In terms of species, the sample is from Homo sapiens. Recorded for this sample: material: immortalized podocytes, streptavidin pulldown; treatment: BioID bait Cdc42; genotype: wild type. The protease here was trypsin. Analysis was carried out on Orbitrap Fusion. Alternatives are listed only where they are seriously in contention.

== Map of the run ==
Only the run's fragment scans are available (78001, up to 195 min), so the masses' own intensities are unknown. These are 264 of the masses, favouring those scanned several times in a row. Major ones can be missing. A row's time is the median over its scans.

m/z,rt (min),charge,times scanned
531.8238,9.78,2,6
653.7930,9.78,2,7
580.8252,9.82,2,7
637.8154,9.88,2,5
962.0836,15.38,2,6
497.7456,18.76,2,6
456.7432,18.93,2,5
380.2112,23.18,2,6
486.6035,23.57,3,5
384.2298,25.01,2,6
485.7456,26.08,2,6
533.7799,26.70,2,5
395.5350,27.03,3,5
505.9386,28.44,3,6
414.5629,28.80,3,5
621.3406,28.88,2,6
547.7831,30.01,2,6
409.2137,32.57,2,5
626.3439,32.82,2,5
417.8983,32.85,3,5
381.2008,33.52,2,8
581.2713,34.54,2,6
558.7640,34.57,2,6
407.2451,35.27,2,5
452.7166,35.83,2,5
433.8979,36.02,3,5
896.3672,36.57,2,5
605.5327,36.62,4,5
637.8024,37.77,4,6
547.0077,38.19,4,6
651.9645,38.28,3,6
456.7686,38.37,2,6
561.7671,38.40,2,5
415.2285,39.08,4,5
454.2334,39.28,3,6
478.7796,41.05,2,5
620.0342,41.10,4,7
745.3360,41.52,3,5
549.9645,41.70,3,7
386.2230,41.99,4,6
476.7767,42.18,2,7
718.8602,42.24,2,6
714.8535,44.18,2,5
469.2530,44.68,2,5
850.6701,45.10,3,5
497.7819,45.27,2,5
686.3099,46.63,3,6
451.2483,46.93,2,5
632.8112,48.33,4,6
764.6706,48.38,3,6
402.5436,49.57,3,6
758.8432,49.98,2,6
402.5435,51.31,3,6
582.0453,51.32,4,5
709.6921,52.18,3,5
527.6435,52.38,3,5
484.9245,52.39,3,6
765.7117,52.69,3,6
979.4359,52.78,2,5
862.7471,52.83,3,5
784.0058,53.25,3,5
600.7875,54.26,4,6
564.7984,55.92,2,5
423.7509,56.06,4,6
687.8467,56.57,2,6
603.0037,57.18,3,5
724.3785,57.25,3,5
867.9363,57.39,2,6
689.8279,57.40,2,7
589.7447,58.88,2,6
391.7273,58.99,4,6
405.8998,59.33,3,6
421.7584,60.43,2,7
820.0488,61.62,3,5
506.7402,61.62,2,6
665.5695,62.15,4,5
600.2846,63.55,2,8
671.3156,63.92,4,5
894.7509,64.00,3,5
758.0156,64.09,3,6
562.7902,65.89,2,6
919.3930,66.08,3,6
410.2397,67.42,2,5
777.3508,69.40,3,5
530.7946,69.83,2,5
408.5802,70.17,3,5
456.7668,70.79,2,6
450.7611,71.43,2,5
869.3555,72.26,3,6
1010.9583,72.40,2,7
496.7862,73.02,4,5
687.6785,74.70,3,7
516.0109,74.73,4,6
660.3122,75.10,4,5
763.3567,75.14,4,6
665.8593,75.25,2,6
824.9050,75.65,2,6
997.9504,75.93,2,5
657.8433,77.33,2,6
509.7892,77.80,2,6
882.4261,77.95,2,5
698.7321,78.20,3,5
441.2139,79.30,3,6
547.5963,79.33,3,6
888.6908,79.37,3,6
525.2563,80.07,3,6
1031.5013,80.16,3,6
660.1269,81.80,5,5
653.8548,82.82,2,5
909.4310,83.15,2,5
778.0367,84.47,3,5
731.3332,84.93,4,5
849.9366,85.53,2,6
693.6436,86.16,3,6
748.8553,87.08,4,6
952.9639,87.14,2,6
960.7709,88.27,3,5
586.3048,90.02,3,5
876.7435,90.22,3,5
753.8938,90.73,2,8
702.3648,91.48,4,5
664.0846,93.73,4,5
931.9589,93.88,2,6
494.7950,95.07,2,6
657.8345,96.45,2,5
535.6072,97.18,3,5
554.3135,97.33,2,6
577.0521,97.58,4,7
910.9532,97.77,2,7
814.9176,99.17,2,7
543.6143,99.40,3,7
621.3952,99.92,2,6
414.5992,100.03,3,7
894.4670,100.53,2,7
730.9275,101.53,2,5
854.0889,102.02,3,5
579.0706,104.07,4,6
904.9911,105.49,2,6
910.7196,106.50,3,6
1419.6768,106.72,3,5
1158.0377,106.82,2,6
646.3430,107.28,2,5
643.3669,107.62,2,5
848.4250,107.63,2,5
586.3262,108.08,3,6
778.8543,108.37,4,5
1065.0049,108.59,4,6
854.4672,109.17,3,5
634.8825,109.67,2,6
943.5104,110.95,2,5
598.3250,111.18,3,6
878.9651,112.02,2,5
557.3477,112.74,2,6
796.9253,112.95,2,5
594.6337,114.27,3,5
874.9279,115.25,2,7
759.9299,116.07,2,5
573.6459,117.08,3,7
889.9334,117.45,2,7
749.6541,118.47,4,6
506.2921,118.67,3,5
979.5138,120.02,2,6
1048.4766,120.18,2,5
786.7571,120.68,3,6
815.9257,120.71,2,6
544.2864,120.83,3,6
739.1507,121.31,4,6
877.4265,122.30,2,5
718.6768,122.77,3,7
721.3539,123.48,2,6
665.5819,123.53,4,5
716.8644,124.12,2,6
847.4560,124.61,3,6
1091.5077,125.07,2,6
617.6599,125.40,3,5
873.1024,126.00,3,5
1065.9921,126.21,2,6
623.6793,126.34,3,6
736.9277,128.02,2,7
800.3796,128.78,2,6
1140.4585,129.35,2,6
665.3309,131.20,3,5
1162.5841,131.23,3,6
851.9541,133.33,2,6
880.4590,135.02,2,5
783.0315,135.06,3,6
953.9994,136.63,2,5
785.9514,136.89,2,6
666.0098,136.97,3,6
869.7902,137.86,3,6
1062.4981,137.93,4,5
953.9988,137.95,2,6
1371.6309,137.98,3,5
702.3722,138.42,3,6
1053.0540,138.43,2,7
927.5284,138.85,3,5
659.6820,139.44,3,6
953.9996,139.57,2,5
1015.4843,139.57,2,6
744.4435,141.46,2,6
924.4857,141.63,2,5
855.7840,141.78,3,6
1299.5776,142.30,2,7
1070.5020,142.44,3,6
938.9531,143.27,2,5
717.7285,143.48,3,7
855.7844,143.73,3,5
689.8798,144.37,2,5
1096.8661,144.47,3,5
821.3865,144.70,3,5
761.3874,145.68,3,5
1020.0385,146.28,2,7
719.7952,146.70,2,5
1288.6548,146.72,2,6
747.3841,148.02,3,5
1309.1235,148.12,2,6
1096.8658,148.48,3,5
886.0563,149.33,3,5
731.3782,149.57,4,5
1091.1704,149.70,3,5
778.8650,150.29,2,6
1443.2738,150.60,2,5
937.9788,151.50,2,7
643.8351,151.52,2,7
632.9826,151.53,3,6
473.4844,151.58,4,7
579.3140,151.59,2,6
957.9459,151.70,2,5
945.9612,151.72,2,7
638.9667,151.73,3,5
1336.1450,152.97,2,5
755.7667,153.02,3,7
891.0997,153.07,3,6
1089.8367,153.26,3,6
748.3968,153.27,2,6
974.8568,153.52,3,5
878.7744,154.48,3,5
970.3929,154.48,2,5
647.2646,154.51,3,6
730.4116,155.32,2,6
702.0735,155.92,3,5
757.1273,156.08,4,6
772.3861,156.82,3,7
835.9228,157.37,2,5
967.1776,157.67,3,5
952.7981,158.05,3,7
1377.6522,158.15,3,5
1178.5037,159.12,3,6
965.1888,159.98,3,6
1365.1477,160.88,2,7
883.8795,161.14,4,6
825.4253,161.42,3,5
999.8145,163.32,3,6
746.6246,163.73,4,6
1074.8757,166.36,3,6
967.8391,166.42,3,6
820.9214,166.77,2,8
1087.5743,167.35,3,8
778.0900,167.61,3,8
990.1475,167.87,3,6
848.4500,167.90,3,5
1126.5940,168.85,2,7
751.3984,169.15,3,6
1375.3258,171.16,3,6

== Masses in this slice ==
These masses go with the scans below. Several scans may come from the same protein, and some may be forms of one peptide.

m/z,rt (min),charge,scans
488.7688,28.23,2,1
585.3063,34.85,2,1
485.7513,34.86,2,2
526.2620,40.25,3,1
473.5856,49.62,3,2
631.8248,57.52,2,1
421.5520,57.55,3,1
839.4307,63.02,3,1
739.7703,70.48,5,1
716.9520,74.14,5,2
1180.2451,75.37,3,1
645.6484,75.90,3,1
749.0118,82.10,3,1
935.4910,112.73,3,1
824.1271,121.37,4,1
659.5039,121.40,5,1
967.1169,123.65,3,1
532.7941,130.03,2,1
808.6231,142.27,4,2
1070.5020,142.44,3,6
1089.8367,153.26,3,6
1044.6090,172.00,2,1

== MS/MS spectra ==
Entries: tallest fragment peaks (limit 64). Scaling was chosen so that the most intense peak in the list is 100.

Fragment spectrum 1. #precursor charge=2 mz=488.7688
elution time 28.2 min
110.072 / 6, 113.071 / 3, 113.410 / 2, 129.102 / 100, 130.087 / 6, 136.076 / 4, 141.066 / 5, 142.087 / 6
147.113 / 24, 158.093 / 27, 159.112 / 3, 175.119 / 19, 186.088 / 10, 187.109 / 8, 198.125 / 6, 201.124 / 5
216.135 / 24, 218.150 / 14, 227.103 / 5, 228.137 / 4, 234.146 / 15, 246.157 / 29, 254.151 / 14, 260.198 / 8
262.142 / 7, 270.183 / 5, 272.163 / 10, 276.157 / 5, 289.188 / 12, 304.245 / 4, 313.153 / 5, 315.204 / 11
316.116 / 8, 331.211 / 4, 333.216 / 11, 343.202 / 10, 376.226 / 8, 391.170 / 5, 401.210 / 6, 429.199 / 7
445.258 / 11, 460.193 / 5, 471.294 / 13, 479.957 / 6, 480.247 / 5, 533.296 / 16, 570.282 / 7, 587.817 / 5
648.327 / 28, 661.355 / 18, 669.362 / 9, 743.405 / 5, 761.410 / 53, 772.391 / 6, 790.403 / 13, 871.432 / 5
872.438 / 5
Match: SKLDAEVSK, 0.99
Protein: Catenin alpha-1 (CTNNA1, P35221)
Ions assigned: 129.102 [y1-H2O] | 761.410 [y7] | 648.327 [y6] | 147.113 [y1] | 216.135 [b2] | 533.296 [y5] | 234.146 [y2] | 315.204 [y3-H2O] | 333.216 [y3] | 445.258 [y8++] | 316.116 [internal DAE] | 429.199 [internal LDAE] | 130.087 [y1-NH3] | 198.125 [b2-H2O] | 743.405 [b7]

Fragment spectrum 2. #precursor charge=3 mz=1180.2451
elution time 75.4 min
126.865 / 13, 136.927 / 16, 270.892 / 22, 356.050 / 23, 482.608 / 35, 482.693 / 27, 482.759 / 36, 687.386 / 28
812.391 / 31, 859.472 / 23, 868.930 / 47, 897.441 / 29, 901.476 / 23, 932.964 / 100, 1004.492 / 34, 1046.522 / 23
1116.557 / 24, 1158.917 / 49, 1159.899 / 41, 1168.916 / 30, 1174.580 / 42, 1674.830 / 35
Match: NVLSDSRPAM[+15.9949]APGSSHLGAPASTTTAADATPSGSLAR, 0.60
Protein: Coronin-1B (CORO1B, Q9BR76), if the peptide is right
Ions assigned: 932.964 [b19++] | 1158.917 [parent-CH4SO+++] | 868.930 [b17++] | 1174.580 [parent-NH3+++] | 1674.830 [y18] | 812.391 [b16++] | 897.441 [b18++] | 687.386 [y7] | 1116.557 [y12] | 859.472 [y9]

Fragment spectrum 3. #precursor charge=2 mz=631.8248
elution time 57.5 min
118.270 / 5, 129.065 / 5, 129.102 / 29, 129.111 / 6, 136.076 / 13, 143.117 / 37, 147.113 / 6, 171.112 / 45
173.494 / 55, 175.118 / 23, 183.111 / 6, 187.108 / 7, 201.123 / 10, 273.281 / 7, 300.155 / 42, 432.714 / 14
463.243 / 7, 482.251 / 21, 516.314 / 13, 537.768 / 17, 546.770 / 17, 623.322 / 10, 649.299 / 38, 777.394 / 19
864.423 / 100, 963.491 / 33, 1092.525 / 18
Match: GLEVSKC[+58.0055]EIAR, 0.99
Protein: Coronin-1B (CORO1B, Q9BR76)
Ions assigned: 864.423 [y7] | 171.112 [b2] | 300.155 [b3] | 649.299 [y5] | 143.117 [a2] | 963.491 [y8] | 175.118 [y1] | 482.251 [y8++] | 777.394 [y6] | 1092.525 [y9] | 537.768 [y9-H2O++] | 546.770 [y9++] | 432.714 [y7++] | 187.108 [internal VS]

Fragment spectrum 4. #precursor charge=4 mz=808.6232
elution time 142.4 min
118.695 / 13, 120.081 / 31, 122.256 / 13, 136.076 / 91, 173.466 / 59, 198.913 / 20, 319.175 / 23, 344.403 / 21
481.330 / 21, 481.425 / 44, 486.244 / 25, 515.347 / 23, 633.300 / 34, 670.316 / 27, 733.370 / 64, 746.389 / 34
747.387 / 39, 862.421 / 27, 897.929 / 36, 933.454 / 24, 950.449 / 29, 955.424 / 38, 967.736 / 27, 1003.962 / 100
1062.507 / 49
Match: KSDLFQDDLYPDTAGPEAALEAEEWVSGR plus a sodium ion in place of a proton (+21.982 Da), site not determined, 0.40
Protein: Coronin-1B (CORO1B, Q9BR76), if the peptide is right
Ions assigned: 1003.962 [y19++] | 136.076 [imm Y] | 733.370 [y6] | 1062.507 [b9] | 955.424 [y18++] | 897.929 [y17++] | 120.081 [imm F] | 670.316 [y12++] | 862.421 [y7] | 933.454 [y8] | 319.175 [y3]

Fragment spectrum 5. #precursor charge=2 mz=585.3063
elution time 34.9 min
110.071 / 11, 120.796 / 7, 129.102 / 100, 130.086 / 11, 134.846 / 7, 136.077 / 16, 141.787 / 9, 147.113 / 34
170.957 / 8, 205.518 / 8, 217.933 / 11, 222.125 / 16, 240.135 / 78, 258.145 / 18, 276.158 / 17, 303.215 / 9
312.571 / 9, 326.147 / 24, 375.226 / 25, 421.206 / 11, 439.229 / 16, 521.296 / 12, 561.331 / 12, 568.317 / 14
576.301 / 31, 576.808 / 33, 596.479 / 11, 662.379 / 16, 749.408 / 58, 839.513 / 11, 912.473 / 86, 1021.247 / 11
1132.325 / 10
Match: EKYSTSVVEK, 0.99
Protein: Rab11 family-interacting protein 5 (RAB11FIP5, Q9BXF6)
Ions assigned: 129.102 [y1-H2O] | 912.473 [y8] | 240.135 [b2-H2O] | 749.408 [y7] | 147.113 [y1] | 576.808 [parent-NH3++] | 576.301 [parent-H2O++] | 375.226 [y3] | 258.145 [b2] | 276.158 [y2] | 662.379 [y6] | 439.229 [b8-NH3++] | 136.077 [imm Y] | 561.331 [y5] | 130.086 [y1-NH3] | 421.206 [b3]

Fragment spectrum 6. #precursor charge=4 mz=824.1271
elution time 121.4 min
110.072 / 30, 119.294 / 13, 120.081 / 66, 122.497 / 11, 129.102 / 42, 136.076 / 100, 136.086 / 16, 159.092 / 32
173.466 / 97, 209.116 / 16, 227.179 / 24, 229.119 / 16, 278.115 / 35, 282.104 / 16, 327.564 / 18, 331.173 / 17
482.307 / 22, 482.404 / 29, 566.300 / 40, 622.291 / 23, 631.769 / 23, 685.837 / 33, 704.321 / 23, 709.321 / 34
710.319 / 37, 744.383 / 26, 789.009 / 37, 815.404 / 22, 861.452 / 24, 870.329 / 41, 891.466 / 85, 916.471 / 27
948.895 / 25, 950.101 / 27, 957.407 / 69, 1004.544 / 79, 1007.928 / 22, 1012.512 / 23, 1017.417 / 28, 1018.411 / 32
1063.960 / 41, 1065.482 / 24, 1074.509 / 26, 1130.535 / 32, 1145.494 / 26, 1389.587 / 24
Match: LDSLHPDLIYNVSWNHN[+0.9840]GSLFC[+58.0055]SAC[+58.0055]KDK, 0.80
Protein: Coronin-1B (CORO1B, Q9BR76), if the peptide is right
Ions assigned: 136.076 [imm Y] | 891.466 [b8] | 1004.544 [b9] | 957.407 [y16++] | 120.081 [imm F] | 129.102 [y1-H2O] | 870.329 [y7] | 1063.960 [y18++] | 566.300 [b5] | 278.115 [internal YN] | 709.321 [y6] | 159.092 [imm W] | 1130.535 [b20-NH3++] | 110.072 [imm H] | 1017.417 [y8] | 1145.494 [y19++] | 948.895 [y16-NH3++] | 1389.587 [y12] | 227.179 [internal LI] | 622.291 [y5] | 229.119 [b2]

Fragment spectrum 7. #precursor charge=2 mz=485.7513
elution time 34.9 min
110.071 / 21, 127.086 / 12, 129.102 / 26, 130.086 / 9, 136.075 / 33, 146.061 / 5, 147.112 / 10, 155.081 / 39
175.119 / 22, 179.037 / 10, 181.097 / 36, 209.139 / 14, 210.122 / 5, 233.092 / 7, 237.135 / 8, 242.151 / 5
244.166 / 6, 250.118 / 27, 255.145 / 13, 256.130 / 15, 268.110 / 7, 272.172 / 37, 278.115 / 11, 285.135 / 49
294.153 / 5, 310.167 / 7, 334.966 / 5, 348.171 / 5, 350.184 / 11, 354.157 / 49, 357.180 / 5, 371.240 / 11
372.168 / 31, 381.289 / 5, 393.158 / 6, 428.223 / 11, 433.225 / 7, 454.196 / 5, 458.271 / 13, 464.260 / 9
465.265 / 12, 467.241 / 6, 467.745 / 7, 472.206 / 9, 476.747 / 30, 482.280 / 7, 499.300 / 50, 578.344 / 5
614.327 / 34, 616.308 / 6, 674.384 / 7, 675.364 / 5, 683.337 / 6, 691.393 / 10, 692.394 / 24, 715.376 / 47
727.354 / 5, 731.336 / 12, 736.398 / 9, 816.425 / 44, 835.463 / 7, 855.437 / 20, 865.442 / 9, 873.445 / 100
Match: PGTTDQVPR, 0.99
Protein: Isoform LCRMP-4 of Dihydropyrimidinase-related protein 3 (DPYSL3, Q14195-2)
Ions assigned: 873.445 [y8] | 499.300 [y4] | 715.376 [y6] | 816.425 [y7] | 155.081 [b2] | 272.172 [y2] | 614.327 [y5] | 476.747 [parent-H2O++] | 175.119 [y1] | 855.437 [y8-H2O] | 256.130 [b3] | 255.145 [y2-NH3] | 127.086 [a2] | 428.223 [y8-H2O++] | 371.240 [y3] | 472.206 [b5] | 482.280 [y4-NH3] | 454.196 [b5-H2O] | 357.180 [b4]

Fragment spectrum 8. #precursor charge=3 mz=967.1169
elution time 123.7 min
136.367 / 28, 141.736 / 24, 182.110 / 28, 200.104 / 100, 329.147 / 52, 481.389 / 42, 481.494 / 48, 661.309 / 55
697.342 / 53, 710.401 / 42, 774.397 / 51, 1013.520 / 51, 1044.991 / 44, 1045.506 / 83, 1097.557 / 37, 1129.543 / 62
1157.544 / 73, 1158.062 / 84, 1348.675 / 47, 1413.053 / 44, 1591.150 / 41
Match: AQEADAGPAPWAASSAAAC[+58.0055]ELVLTTM[+15.9949]HR, 0.60
Protein: Rab11 family-interacting protein 5 (RAB11FIP5, Q9BXF6), if the peptide is right
Ions assigned: 200.104 [b2] | 1157.544 [y22++] | 661.309 [y5] | 329.147 [b3] | 774.397 [y6] | 1044.991 [y19++] | 710.401 [y6-CH4SO] | 1097.557 [y9-H2O]

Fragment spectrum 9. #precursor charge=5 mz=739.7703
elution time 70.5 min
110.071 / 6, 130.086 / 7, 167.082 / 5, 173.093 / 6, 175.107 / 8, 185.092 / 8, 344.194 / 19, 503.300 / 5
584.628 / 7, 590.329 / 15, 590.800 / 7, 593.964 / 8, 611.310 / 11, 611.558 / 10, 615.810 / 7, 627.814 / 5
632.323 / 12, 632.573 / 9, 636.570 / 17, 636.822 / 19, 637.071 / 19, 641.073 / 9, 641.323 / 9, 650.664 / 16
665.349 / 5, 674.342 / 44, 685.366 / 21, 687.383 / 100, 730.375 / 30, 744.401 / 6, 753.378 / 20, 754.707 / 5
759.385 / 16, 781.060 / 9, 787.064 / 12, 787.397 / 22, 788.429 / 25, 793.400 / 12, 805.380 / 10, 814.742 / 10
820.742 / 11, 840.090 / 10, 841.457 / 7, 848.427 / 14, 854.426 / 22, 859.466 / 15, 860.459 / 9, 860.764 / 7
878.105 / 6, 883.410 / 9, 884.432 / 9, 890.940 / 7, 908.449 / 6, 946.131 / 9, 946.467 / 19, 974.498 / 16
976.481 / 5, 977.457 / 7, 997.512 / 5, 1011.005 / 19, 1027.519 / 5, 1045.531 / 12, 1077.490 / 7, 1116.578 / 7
Match: RNVLSDSRPAM[+15.9949]APGSSHLGAPASTTTAADATPSGSLAR, 0.90
Protein: Coronin-1B (CORO1B, Q9BR76)
Ions assigned: 687.383 [y7] | 674.342 [b20+++] | 730.375 [b22+++] | 788.429 [y8] | 685.366 [b6] | 1011.005 [b20++] | 946.467 [b29+++ 13C] | 344.194 [y7++] | 759.385 [b23+++] | 650.664 [b19+++] | 974.498 [y10] | 590.329 [y6] | 859.466 [y9] | 1045.531 [y11] | 946.131 [b29+++] | 185.092 [internal PS] | 593.964 [b17+++] | 1116.578 [y12] | 841.457 [y9-H2O] | 110.071 [imm H] | 173.093 [internal TA] | 1027.519 [y11-H2O] | 503.300 [y5] | 167.082 [internal PS-H2O]

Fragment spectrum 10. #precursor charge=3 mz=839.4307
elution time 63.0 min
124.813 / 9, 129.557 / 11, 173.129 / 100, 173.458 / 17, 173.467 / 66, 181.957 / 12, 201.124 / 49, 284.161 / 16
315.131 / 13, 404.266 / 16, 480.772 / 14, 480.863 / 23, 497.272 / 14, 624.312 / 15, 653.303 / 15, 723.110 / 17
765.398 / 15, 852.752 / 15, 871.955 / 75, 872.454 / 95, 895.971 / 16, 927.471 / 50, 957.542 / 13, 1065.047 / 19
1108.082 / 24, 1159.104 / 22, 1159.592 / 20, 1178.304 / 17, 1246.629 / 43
Match: TVTSGSIQPVTQAPQAGQM[+15.9949]VDTKR, 0.90
Protein: Rab11 family-interacting protein 5 (RAB11FIP5, Q9BXF6)
Ions assigned: 173.129 [a2] | 872.454 [y16++ 13C] | 871.955 [y16++] | 927.471 [y17-NH3++] | 201.124 [b2] | 1246.629 [y11] | 1108.082 [y21++] | 284.161 [b3-H2O] | 404.266 [y3] | 765.398 [y6]

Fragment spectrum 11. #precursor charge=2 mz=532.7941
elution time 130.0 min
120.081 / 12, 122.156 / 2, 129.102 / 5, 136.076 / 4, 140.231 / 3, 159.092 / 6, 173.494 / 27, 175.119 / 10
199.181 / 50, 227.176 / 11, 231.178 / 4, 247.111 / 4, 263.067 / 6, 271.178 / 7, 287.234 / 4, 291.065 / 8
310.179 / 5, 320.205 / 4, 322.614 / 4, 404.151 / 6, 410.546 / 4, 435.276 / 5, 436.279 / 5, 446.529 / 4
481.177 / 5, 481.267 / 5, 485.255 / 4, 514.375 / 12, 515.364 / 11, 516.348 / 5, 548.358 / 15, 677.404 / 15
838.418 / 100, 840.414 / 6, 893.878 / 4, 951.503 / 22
Match: LLC[+58.0055]ELFIR, 0.99
Protein: Protein polybromo-1 (PBRM1, Q86U86)
Ions assigned: 838.418 [y6] | 199.181 [a2] | 951.503 [y7] | 548.358 [y4] | 677.404 [y5] | 120.081 [imm F] | 227.176 [b2] | 175.119 [y1] | 291.065 [internal C[+58.0055]E] | 271.178 [y2-NH3] | 404.151 [internal LC[+58.0055]E] | 435.276 [y3]

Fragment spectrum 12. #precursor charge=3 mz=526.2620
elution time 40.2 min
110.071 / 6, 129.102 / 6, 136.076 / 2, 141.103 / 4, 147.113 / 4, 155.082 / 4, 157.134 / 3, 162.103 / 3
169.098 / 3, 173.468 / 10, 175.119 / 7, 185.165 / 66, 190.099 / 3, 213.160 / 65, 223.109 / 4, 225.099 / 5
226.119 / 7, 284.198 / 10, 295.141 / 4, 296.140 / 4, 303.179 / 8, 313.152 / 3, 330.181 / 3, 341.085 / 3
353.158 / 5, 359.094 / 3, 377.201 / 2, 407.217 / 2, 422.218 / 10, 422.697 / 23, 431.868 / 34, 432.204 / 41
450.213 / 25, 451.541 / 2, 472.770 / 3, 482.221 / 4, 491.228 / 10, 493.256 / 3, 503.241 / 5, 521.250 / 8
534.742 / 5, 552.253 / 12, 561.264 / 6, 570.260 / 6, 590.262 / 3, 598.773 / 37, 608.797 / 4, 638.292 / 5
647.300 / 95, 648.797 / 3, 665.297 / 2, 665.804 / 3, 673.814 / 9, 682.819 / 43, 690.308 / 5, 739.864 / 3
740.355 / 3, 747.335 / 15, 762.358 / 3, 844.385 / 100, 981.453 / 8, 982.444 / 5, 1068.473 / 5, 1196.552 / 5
Match: VLAPGASHPGEEEGAR, 0.99
Protein: Rab11 family-interacting protein 5 (RAB11FIP5, Q9BXF6)
Ions assigned: 844.385 [y8] | 647.300 [y13++] | 185.165 [a2] | 213.160 [b2] | 682.819 [y14++] | 432.204 [y13+++ 13C] | 598.773 [y12++] | 431.868 [y13+++] | 450.213 [internal PGASH] | 422.697 [y8++] | 747.335 [y7] | 284.198 [b3] | 491.228 [y9++] | 673.814 [y14-H2O++] | 303.179 [y3] | 981.453 [y9] | 226.119 [internal APG] | 175.119 [y1] | 110.071 [imm H] | 561.264 [y5] | 570.260 [y11++] | 1068.473 [y10] | 225.099 [internal SH] | 638.292 [y13-H2O++] | 1196.552 [y12] | 353.158 [internal GASH] | 690.308 [y6] | 534.742 [y10++] | 141.103 [internal AP-CO] | 482.221 [y9-H2O++] | 155.082 [internal PG] | 169.098 [internal AP] | 313.152 [internal PGAS] | 590.262 [y12-NH3++]

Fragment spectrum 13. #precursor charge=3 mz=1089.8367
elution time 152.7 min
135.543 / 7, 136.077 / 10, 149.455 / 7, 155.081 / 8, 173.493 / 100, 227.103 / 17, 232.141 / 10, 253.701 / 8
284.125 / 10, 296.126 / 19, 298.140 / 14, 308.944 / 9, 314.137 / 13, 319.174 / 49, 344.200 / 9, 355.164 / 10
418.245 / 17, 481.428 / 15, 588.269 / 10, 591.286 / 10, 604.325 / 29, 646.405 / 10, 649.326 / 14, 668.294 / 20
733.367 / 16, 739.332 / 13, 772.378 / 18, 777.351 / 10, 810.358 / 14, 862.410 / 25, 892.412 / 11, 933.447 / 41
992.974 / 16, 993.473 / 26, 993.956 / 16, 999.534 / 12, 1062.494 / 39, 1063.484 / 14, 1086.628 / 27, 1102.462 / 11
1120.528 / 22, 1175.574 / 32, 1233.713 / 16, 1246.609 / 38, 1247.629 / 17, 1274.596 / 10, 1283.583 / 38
Match: K[+58.0055]SDLFQDDLYPDTAGPEAALEAEEWVSGR, 0.65
Protein: Coronin-1B (CORO1B, Q9BR76), if the peptide is right
Ions assigned: 319.174 [y3] | 933.447 [y8] | 1062.494 [y9] | 1283.583 [b10] | 1246.609 [y11] | 1175.574 [y10] | 604.325 [y5] | 993.473 [y19++ 13C] | 862.410 [y7] | 1120.528 [b9] | 296.126 [internal PDT-H2O] | 772.378 [y14++] | 418.245 [y4] | 227.103 [internal PE] | 992.974 [y19++] | 733.367 [y6] | 649.326 [b5] | 298.140 [internal PEA] | 314.137 [internal PDT] | 739.332 [b12-H2O++] | 892.412 [b7] | 232.141 [y2] | 136.077 [imm Y] | 355.164 [internal AGPE] | 284.125 [internal GPE] | 155.081 [internal GP]

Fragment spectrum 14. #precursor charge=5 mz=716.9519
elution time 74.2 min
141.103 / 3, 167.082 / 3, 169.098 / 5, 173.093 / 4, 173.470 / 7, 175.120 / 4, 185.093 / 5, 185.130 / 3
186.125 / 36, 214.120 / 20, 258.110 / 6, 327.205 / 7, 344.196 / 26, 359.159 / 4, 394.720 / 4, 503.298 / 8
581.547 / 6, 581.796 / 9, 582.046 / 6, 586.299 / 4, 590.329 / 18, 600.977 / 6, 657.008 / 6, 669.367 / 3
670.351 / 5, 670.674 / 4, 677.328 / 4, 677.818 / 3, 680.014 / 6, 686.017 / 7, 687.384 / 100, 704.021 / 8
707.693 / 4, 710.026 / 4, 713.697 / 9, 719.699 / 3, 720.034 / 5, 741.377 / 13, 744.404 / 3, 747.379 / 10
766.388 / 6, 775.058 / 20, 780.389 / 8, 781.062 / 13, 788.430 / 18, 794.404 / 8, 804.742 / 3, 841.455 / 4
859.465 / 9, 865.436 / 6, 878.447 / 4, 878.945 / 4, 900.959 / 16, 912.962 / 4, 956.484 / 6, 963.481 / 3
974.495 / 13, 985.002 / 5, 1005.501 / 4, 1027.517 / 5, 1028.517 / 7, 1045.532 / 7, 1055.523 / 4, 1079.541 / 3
Match: unidentified

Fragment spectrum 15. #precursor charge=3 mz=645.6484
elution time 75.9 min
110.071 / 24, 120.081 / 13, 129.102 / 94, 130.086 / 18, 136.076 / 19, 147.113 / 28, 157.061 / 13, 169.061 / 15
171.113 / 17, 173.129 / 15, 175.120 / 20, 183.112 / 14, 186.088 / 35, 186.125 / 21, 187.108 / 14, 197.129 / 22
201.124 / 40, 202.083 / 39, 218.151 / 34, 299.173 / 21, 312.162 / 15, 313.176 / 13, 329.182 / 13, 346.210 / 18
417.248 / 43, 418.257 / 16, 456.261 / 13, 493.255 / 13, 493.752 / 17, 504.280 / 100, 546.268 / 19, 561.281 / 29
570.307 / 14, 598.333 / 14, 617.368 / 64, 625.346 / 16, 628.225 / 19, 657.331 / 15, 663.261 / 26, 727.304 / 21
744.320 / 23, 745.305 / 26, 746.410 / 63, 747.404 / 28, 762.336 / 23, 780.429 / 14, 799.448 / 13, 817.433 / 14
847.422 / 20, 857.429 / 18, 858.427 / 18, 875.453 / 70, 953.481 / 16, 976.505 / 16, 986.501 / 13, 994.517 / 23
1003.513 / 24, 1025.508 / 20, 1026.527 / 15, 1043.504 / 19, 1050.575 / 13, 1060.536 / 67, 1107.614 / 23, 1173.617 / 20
Match: SNSSSEAVLGQEELSAQAK, 0.99
Protein: Rab11 family-interacting protein 5 (RAB11FIP5, Q9BXF6)
Ions assigned: 504.280 [y5] | 129.102 [y1-H2O] | 875.453 [y8] | 1060.536 [y10] | 617.368 [y6] | 746.410 [y7] | 417.248 [y4] | 201.124 [y2-NH3] | 202.083 [b2] | 186.088 [internal GQ] | 218.151 [y2] | 147.113 [y1] | 663.261 [b7] | 745.305 [b8-NH3] | 1003.513 [y9] | 744.320 [b8-H2O] | 762.336 [b8] | 299.173 [internal LGQ] | 1173.617 [y11] | 1043.504 [y10-NH3] | 346.210 [y3] | 858.427 [y8-NH3] | 130.086 [y1-NH3] | 493.752 [y9-NH3++] | 171.113 [internal AV] | 329.182 [y3-NH3] | 493.255 [y9-H2O++]

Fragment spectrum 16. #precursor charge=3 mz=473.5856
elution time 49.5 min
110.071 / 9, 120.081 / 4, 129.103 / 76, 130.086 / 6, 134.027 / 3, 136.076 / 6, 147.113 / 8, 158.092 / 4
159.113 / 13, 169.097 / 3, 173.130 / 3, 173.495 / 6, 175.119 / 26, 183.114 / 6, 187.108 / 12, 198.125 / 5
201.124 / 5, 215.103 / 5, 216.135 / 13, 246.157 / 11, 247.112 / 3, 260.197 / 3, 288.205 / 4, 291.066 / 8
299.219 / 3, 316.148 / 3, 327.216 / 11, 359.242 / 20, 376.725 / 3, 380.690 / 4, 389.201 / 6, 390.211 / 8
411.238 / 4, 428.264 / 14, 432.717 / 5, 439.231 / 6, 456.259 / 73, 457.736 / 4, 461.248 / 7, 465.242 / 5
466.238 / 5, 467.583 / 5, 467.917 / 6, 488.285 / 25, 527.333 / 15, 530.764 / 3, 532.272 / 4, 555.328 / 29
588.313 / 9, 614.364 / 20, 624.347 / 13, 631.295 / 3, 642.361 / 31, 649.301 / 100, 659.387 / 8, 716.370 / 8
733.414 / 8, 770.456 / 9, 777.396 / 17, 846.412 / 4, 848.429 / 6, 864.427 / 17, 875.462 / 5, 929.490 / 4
Compared with scan 3, this peptide measures about 156.10 Da heavier. Recurring here: scan 3's y1, y5, y6, y7 and y7++. Shifted by that mass: scan 3's b2 to 327.216 (b3 here), b3 to 456.259 (b4 here).
Match: RGLEVSKC[+58.0055]EIAR, 0.99
Protein: Coronin-1B (CORO1B, Q9BR76)
Ions assigned: 649.301 [y5] | 456.259 [b4] | 642.361 [b6] | 555.328 [b5] | 175.119 [y1] | 488.285 [y4] | 614.364 [a6] | 359.242 [y3] | 777.396 [y6] | 864.427 [y7] | 527.333 [a5] | 428.264 [a4] | 216.135 [internal SK] | 159.113 [internal VS-CO] | 624.347 [b6-H2O] | 187.108 [internal VS] | 327.216 [b3] | 246.157 [y2] | 770.456 [b7] | 291.066 [internal C[+58.0055]E] | 467.917 [parent-NH3+++] | 389.201 [y6++] | 439.231 [b4-NH3] | 466.238 [b8++] | 432.717 [y7++] | 198.125 [internal SK-H2O] | 467.583 [parent-H2O+++] | 158.092 [y1-NH3] | 846.412 [y7-H2O] | 380.690 [y6-NH3++] | 376.725 [b7-H2O++] | 631.295 [y5-H2O] | 169.097 [internal VS-H2O] | 530.764 [b9++] | 316.148 [y5-H2O++] | 299.219 [a3]

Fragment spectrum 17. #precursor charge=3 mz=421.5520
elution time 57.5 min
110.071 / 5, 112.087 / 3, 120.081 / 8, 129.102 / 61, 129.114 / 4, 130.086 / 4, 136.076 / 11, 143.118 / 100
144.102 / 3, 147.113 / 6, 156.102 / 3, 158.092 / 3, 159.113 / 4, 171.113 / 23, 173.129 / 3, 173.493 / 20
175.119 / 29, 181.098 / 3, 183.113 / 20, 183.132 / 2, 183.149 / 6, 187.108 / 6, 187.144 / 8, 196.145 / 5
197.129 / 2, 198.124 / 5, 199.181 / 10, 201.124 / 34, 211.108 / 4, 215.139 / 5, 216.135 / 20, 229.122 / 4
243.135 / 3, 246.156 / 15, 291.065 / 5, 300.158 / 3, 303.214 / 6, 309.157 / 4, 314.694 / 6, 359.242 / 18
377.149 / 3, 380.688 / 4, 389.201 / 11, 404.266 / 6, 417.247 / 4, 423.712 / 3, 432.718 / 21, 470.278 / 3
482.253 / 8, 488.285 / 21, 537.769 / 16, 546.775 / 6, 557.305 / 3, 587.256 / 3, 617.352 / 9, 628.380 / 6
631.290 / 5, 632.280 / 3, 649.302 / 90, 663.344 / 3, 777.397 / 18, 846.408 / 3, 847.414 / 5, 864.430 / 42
The same neutral mass as scan 3, in a different charge state and at about the same time. Recurring here: that scan's b3, y1, y5, y6, y7, y7++, y8++ and y9++.
Match: GLEVSKC[+58.0055]EIAR, 0.99
Protein: Coronin-1B (CORO1B, Q9BR76)
Ions assigned: 143.118 [a2] | 649.302 [y5] | 864.430 [y7] | 201.124 [internal EV-CO] | 175.119 [y1] | 171.113 [b2] | 432.718 [y7++] | 488.285 [y4] | 216.135 [internal SK] | 359.242 [y3] | 777.397 [y6] | 537.769 [y9-H2O++] | 246.156 [y2] | 389.201 [y6++] | 482.253 [y8++] | 546.775 [y9++] | 187.108 [internal VS] | 291.065 [internal C[+58.0055]E] | 198.124 [internal SK-H2O] | 215.139 [internal LE-CO] | 631.290 [y5-H2O] | 380.688 [y6-NH3++] | 229.122 [internal EV] | 211.108 [internal EV-H2O] | 159.113 [internal VS-CO] | 129.114 [imm R] | 158.092 [y1-NH3] | 423.712 [y7-H2O++] | 632.280 [y5-NH3] | 377.149 [internal SKC[+58.0055]] | 300.158 [b3] | 470.278 [y4-H2O] | 112.087 [imm R-NH3] | 243.135 [internal LE]

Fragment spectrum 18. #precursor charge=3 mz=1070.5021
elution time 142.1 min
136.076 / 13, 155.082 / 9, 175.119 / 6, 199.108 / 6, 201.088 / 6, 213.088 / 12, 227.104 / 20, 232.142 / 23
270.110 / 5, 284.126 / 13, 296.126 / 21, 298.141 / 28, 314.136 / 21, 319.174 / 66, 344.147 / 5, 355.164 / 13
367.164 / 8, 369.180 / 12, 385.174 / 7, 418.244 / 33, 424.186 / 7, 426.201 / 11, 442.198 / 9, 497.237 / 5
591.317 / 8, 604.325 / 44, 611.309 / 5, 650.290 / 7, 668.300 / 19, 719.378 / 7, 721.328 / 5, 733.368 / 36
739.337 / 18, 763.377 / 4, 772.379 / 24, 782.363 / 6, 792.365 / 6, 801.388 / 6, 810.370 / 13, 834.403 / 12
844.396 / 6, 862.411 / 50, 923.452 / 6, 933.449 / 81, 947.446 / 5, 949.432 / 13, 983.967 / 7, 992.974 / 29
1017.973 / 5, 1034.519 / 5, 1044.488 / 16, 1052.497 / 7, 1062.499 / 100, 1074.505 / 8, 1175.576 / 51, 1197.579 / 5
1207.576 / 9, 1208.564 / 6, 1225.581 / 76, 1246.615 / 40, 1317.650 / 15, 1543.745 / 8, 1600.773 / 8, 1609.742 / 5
Match: KSDLFQDDLYPDTAGPEAALEAEEWVSGR, 0.99
Protein: Coronin-1B (CORO1B, Q9BR76)
Ions assigned: 933.449 [y8] | 1225.581 [b10] | 319.174 [y3] | 1175.576 [y10] | 862.411 [y7] | 604.325 [y5] | 1246.615 [y11] | 733.368 [y6] | 418.244 [y4] | 992.974 [y19++] | 298.141 [internal PEA] | 772.379 [y14++] | 232.142 [y2] | 314.136 [b3-NH3] | 227.104 [internal PE] | 1317.650 [y12] | 136.076 [imm Y] | 284.126 [internal GPE] | 949.432 [b8] | 355.164 [internal AGPE] | 213.088 [internal PD] | 834.403 [b7] | 369.180 [internal PEAA] | 155.082 [internal GP] | 1207.576 [b10-H2O] | 442.198 [internal PDTAG] | 1543.745 [y14] | 1600.773 [y15] | 591.317 [b5] | 385.174 [internal PDTA] | 983.967 [y19-H2O++] | 719.378 [b6] | 175.119 [y1] | 201.088 [internal EA] | 844.396 [y7-H2O] | 1208.564 [b10-NH3] | 199.108 [b2-NH3] | 1017.973 [b19++] | 344.147 [internal DDL] | 611.309 [internal PEAALE] | 1197.579 [a10] | 1609.742 [b14] | 763.377 [y14-H2O++]

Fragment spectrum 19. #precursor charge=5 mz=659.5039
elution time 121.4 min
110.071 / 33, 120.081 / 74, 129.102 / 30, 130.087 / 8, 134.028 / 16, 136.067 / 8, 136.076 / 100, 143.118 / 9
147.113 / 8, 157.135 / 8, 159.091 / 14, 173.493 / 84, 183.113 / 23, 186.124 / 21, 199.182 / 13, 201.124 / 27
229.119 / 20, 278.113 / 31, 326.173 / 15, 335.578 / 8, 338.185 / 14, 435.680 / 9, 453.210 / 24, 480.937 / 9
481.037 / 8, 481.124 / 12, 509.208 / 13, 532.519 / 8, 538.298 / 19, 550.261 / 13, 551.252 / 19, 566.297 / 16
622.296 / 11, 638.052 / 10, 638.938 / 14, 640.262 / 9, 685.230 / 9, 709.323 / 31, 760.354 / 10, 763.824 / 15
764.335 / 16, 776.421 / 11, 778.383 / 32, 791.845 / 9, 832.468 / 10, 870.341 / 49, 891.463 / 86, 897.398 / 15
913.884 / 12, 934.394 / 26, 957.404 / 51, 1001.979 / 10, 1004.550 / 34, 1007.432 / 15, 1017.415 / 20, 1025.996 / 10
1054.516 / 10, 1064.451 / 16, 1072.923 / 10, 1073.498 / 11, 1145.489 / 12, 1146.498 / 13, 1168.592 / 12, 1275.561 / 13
Match: LDSLHPDLIYNVSWNHN[+0.9840]GSLFC[+58.0055]SAC[+58.0055]KDK, 0.90
Protein: Coronin-1B (CORO1B, Q9BR76)
Ions assigned: 136.076 [imm Y] | 891.463 [b8] | 120.081 [imm F] | 957.404 [y16++] | 870.341 [y7] | 1004.550 [b9] | 110.071 [imm H] | 778.383 [b7] | 278.113 [internal YN] | 709.323 [y6] | 129.102 [y1-H2O] | 201.124 [a2] | 453.210 [internal DSLH] | 229.119 [b2] | 1017.415 [y8] | 551.252 [y4] | 566.297 [b5] | 326.173 [internal PDL] | 763.824 [y13++] | 338.185 [internal SLH] | 159.091 [imm W] | 509.208 [y8++] | 1145.489 [y19++] | 913.884 [y15++] | 1073.498 [b19-H2O++] | 622.296 [y5] | 1001.979 [b17-NH3++] | 435.680 [y7++] | 147.113 [y1] | 130.087 [y1-NH3]

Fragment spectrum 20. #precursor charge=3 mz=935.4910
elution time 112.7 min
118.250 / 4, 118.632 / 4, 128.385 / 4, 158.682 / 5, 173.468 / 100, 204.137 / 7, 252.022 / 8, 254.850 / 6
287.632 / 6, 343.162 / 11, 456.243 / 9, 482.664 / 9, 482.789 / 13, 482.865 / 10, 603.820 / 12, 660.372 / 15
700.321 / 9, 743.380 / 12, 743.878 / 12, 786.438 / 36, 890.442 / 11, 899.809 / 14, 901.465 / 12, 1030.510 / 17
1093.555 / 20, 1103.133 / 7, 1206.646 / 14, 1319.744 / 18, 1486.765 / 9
Match: KKYDLESASAILPSSAIEDPDLGSLGK, 0.90
Protein: Rab11 family-interacting protein 5 (RAB11FIP5, Q9BXF6)
Ions assigned: 786.438 [y8] | 1093.555 [b10] | 1319.744 [b12] | 1030.510 [y10] | 660.372 [b12++] | 1206.646 [b11] | 901.465 [y9] | 603.820 [b11++] | 743.878 [y15++ 13C] | 743.380 [y15++] | 343.162 [internal PSSA] | 1486.765 [b14-NH3] | 204.137 [y2]

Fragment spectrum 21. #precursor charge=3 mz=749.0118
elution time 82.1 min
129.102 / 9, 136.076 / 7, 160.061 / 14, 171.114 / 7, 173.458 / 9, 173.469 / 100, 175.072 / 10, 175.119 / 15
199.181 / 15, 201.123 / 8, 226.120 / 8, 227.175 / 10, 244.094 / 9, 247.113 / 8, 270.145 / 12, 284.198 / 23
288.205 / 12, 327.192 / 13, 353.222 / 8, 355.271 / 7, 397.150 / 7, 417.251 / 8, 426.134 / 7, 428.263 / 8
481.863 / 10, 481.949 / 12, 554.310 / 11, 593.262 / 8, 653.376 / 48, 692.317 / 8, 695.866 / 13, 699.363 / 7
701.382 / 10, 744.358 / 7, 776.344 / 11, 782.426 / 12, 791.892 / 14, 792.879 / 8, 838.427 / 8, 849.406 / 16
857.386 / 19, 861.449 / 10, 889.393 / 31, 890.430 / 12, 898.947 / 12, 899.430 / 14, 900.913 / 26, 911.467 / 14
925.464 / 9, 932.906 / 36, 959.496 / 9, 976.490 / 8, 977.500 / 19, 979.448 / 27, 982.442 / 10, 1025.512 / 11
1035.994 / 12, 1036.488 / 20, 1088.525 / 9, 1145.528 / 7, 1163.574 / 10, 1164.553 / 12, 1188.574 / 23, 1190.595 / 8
Match: SSLC[+58.0055]VN[+0.9840]GSHIYNEEPQGPVR, 0.99
Protein: Rab11 family-interacting protein 5 (RAB11FIP5, Q9BXF6)
Ions assigned: 653.376 [y6] | 979.448 [y17++] | 1188.574 [y10] | 1036.488 [y18++ 13C] | 849.406 [y15++] | 175.119 [y1] | 791.892 [y14++] | 911.467 [y8] | 327.192 [y6++] | 782.426 [y7] | 1035.994 [y18++] | 270.145 [b3-H2O] | 898.947 [y16++] | 890.430 [y16-NH3++] | 1025.512 [y9] | 175.072 [b2] | 428.263 [y4] | 397.150 [internal N[+0.9840]GSH] | 136.076 [imm Y]

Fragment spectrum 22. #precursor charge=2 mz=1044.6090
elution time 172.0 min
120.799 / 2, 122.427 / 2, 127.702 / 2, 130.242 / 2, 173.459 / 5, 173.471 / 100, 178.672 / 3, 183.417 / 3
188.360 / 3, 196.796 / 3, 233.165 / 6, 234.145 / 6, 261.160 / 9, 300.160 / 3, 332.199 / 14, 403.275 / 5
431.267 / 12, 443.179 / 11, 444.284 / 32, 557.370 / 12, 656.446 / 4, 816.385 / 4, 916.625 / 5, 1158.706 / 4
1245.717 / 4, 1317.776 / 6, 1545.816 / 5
Match: FLAVIVEASGGGAFLVLPLSK, 0.90
Protein: Coronin-1B (CORO1B, Q9BR76)
Ions assigned: 444.284 [y4] | 332.199 [b3] | 557.370 [y5] | 431.267 [b4] | 261.160 [b2] | 234.145 [y2] | 233.165 [a2] | 403.275 [a4] | 1245.717 [y13] | 1158.706 [y12] | 656.446 [y6]

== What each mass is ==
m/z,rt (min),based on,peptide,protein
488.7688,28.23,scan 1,SKLDAEVSK,CTNNA1
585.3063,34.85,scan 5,EKYSTSVVEK,RAB11FIP5
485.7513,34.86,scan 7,PGTTDQVPR,DPYSL3
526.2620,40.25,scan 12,VLAPGASHPGEEEGAR,RAB11FIP5
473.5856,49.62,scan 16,RGLEVSKC[+58.0055]EIAR,CORO1B
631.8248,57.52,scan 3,GLEVSKC[+58.0055]EIAR,CORO1B
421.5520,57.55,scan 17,GLEVSKC[+58.0055]EIAR,CORO1B
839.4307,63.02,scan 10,TVTSGSIQPVTQAPQAGQM[+15.9949]VDTKR,RAB11FIP5
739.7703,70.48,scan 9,RNVLSDSRPAM[+15.9949]APGSSHLGAPASTTTAADATPSGSLAR,CORO1B
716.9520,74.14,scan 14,no label,-
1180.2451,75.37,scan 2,NVLSDSRPAM[+15.9949]APGSSHLGAPASTTTAADATPSGSLAR (uncertain),"CORO1B, if the peptide is right"
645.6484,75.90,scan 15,SNSSSEAVLGQEELSAQAK,RAB11FIP5
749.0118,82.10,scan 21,SSLC[+58.0055]VN[+0.9840]GSHIYNEEPQGPVR,RAB11FIP5
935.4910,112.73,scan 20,KKYDLESASAILPSSAIEDPDLGSLGK,RAB11FIP5
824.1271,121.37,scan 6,LDSLHPDLIYNVSWNHN[+0.9840]GSLFC[+58.0055]SAC[+58.0055]KDK (uncertain),"CORO1B, if the peptide is right"
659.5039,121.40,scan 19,LDSLHPDLIYNVSWNHN[+0.9840]GSLFC[+58.0055]SAC[+58.0055]KDK,CORO1B
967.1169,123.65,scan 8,AQEADAGPAPWAASSAAAC[+58.0055]ELVLTTM[+15.9949]HR (uncertain),"RAB11FIP5, if the peptide is right"
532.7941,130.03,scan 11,LLC[+58.0055]ELFIR,PBRM1
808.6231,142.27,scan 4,KSDLFQDDLYPDTAGPEAALEAEEWVSGR + a sodium ion in place of a proton (+21.982 Da) (site open) (only a guess),"CORO1B, if the peptide is right"
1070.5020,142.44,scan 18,KSDLFQDDLYPDTAGPEAALEAEEWVSGR,CORO1B
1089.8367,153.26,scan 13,K[+58.0055]SDLFQDDLYPDTAGPEAALEAEEWVSGR (uncertain),"CORO1B, if the peptide is right"
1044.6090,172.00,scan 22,FLAVIVEASGGGAFLVLPLSK,CORO1B

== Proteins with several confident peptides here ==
- Scans 3, 9, 16, 17, 18, 19 and 22: 6 peptides of Coronin-1B (CORO1B, Q9BR76). These scans cover residues 47-67, 171-198, 325-336, 355-383 and 409-446 of its 489 residues. Scans 2, 4, 6 and 13 may belong here too.
- Scans 5, 10, 12, 15, 20 and 21: 6 peptides of Rab11 family-interacting protein 5 (RAB11FIP5, Q9BXF6). These scans cover residues 53-62, 201-227, 334-353, 393-427 and 561-584 of its 653 residues. Scan 8 may belong here too.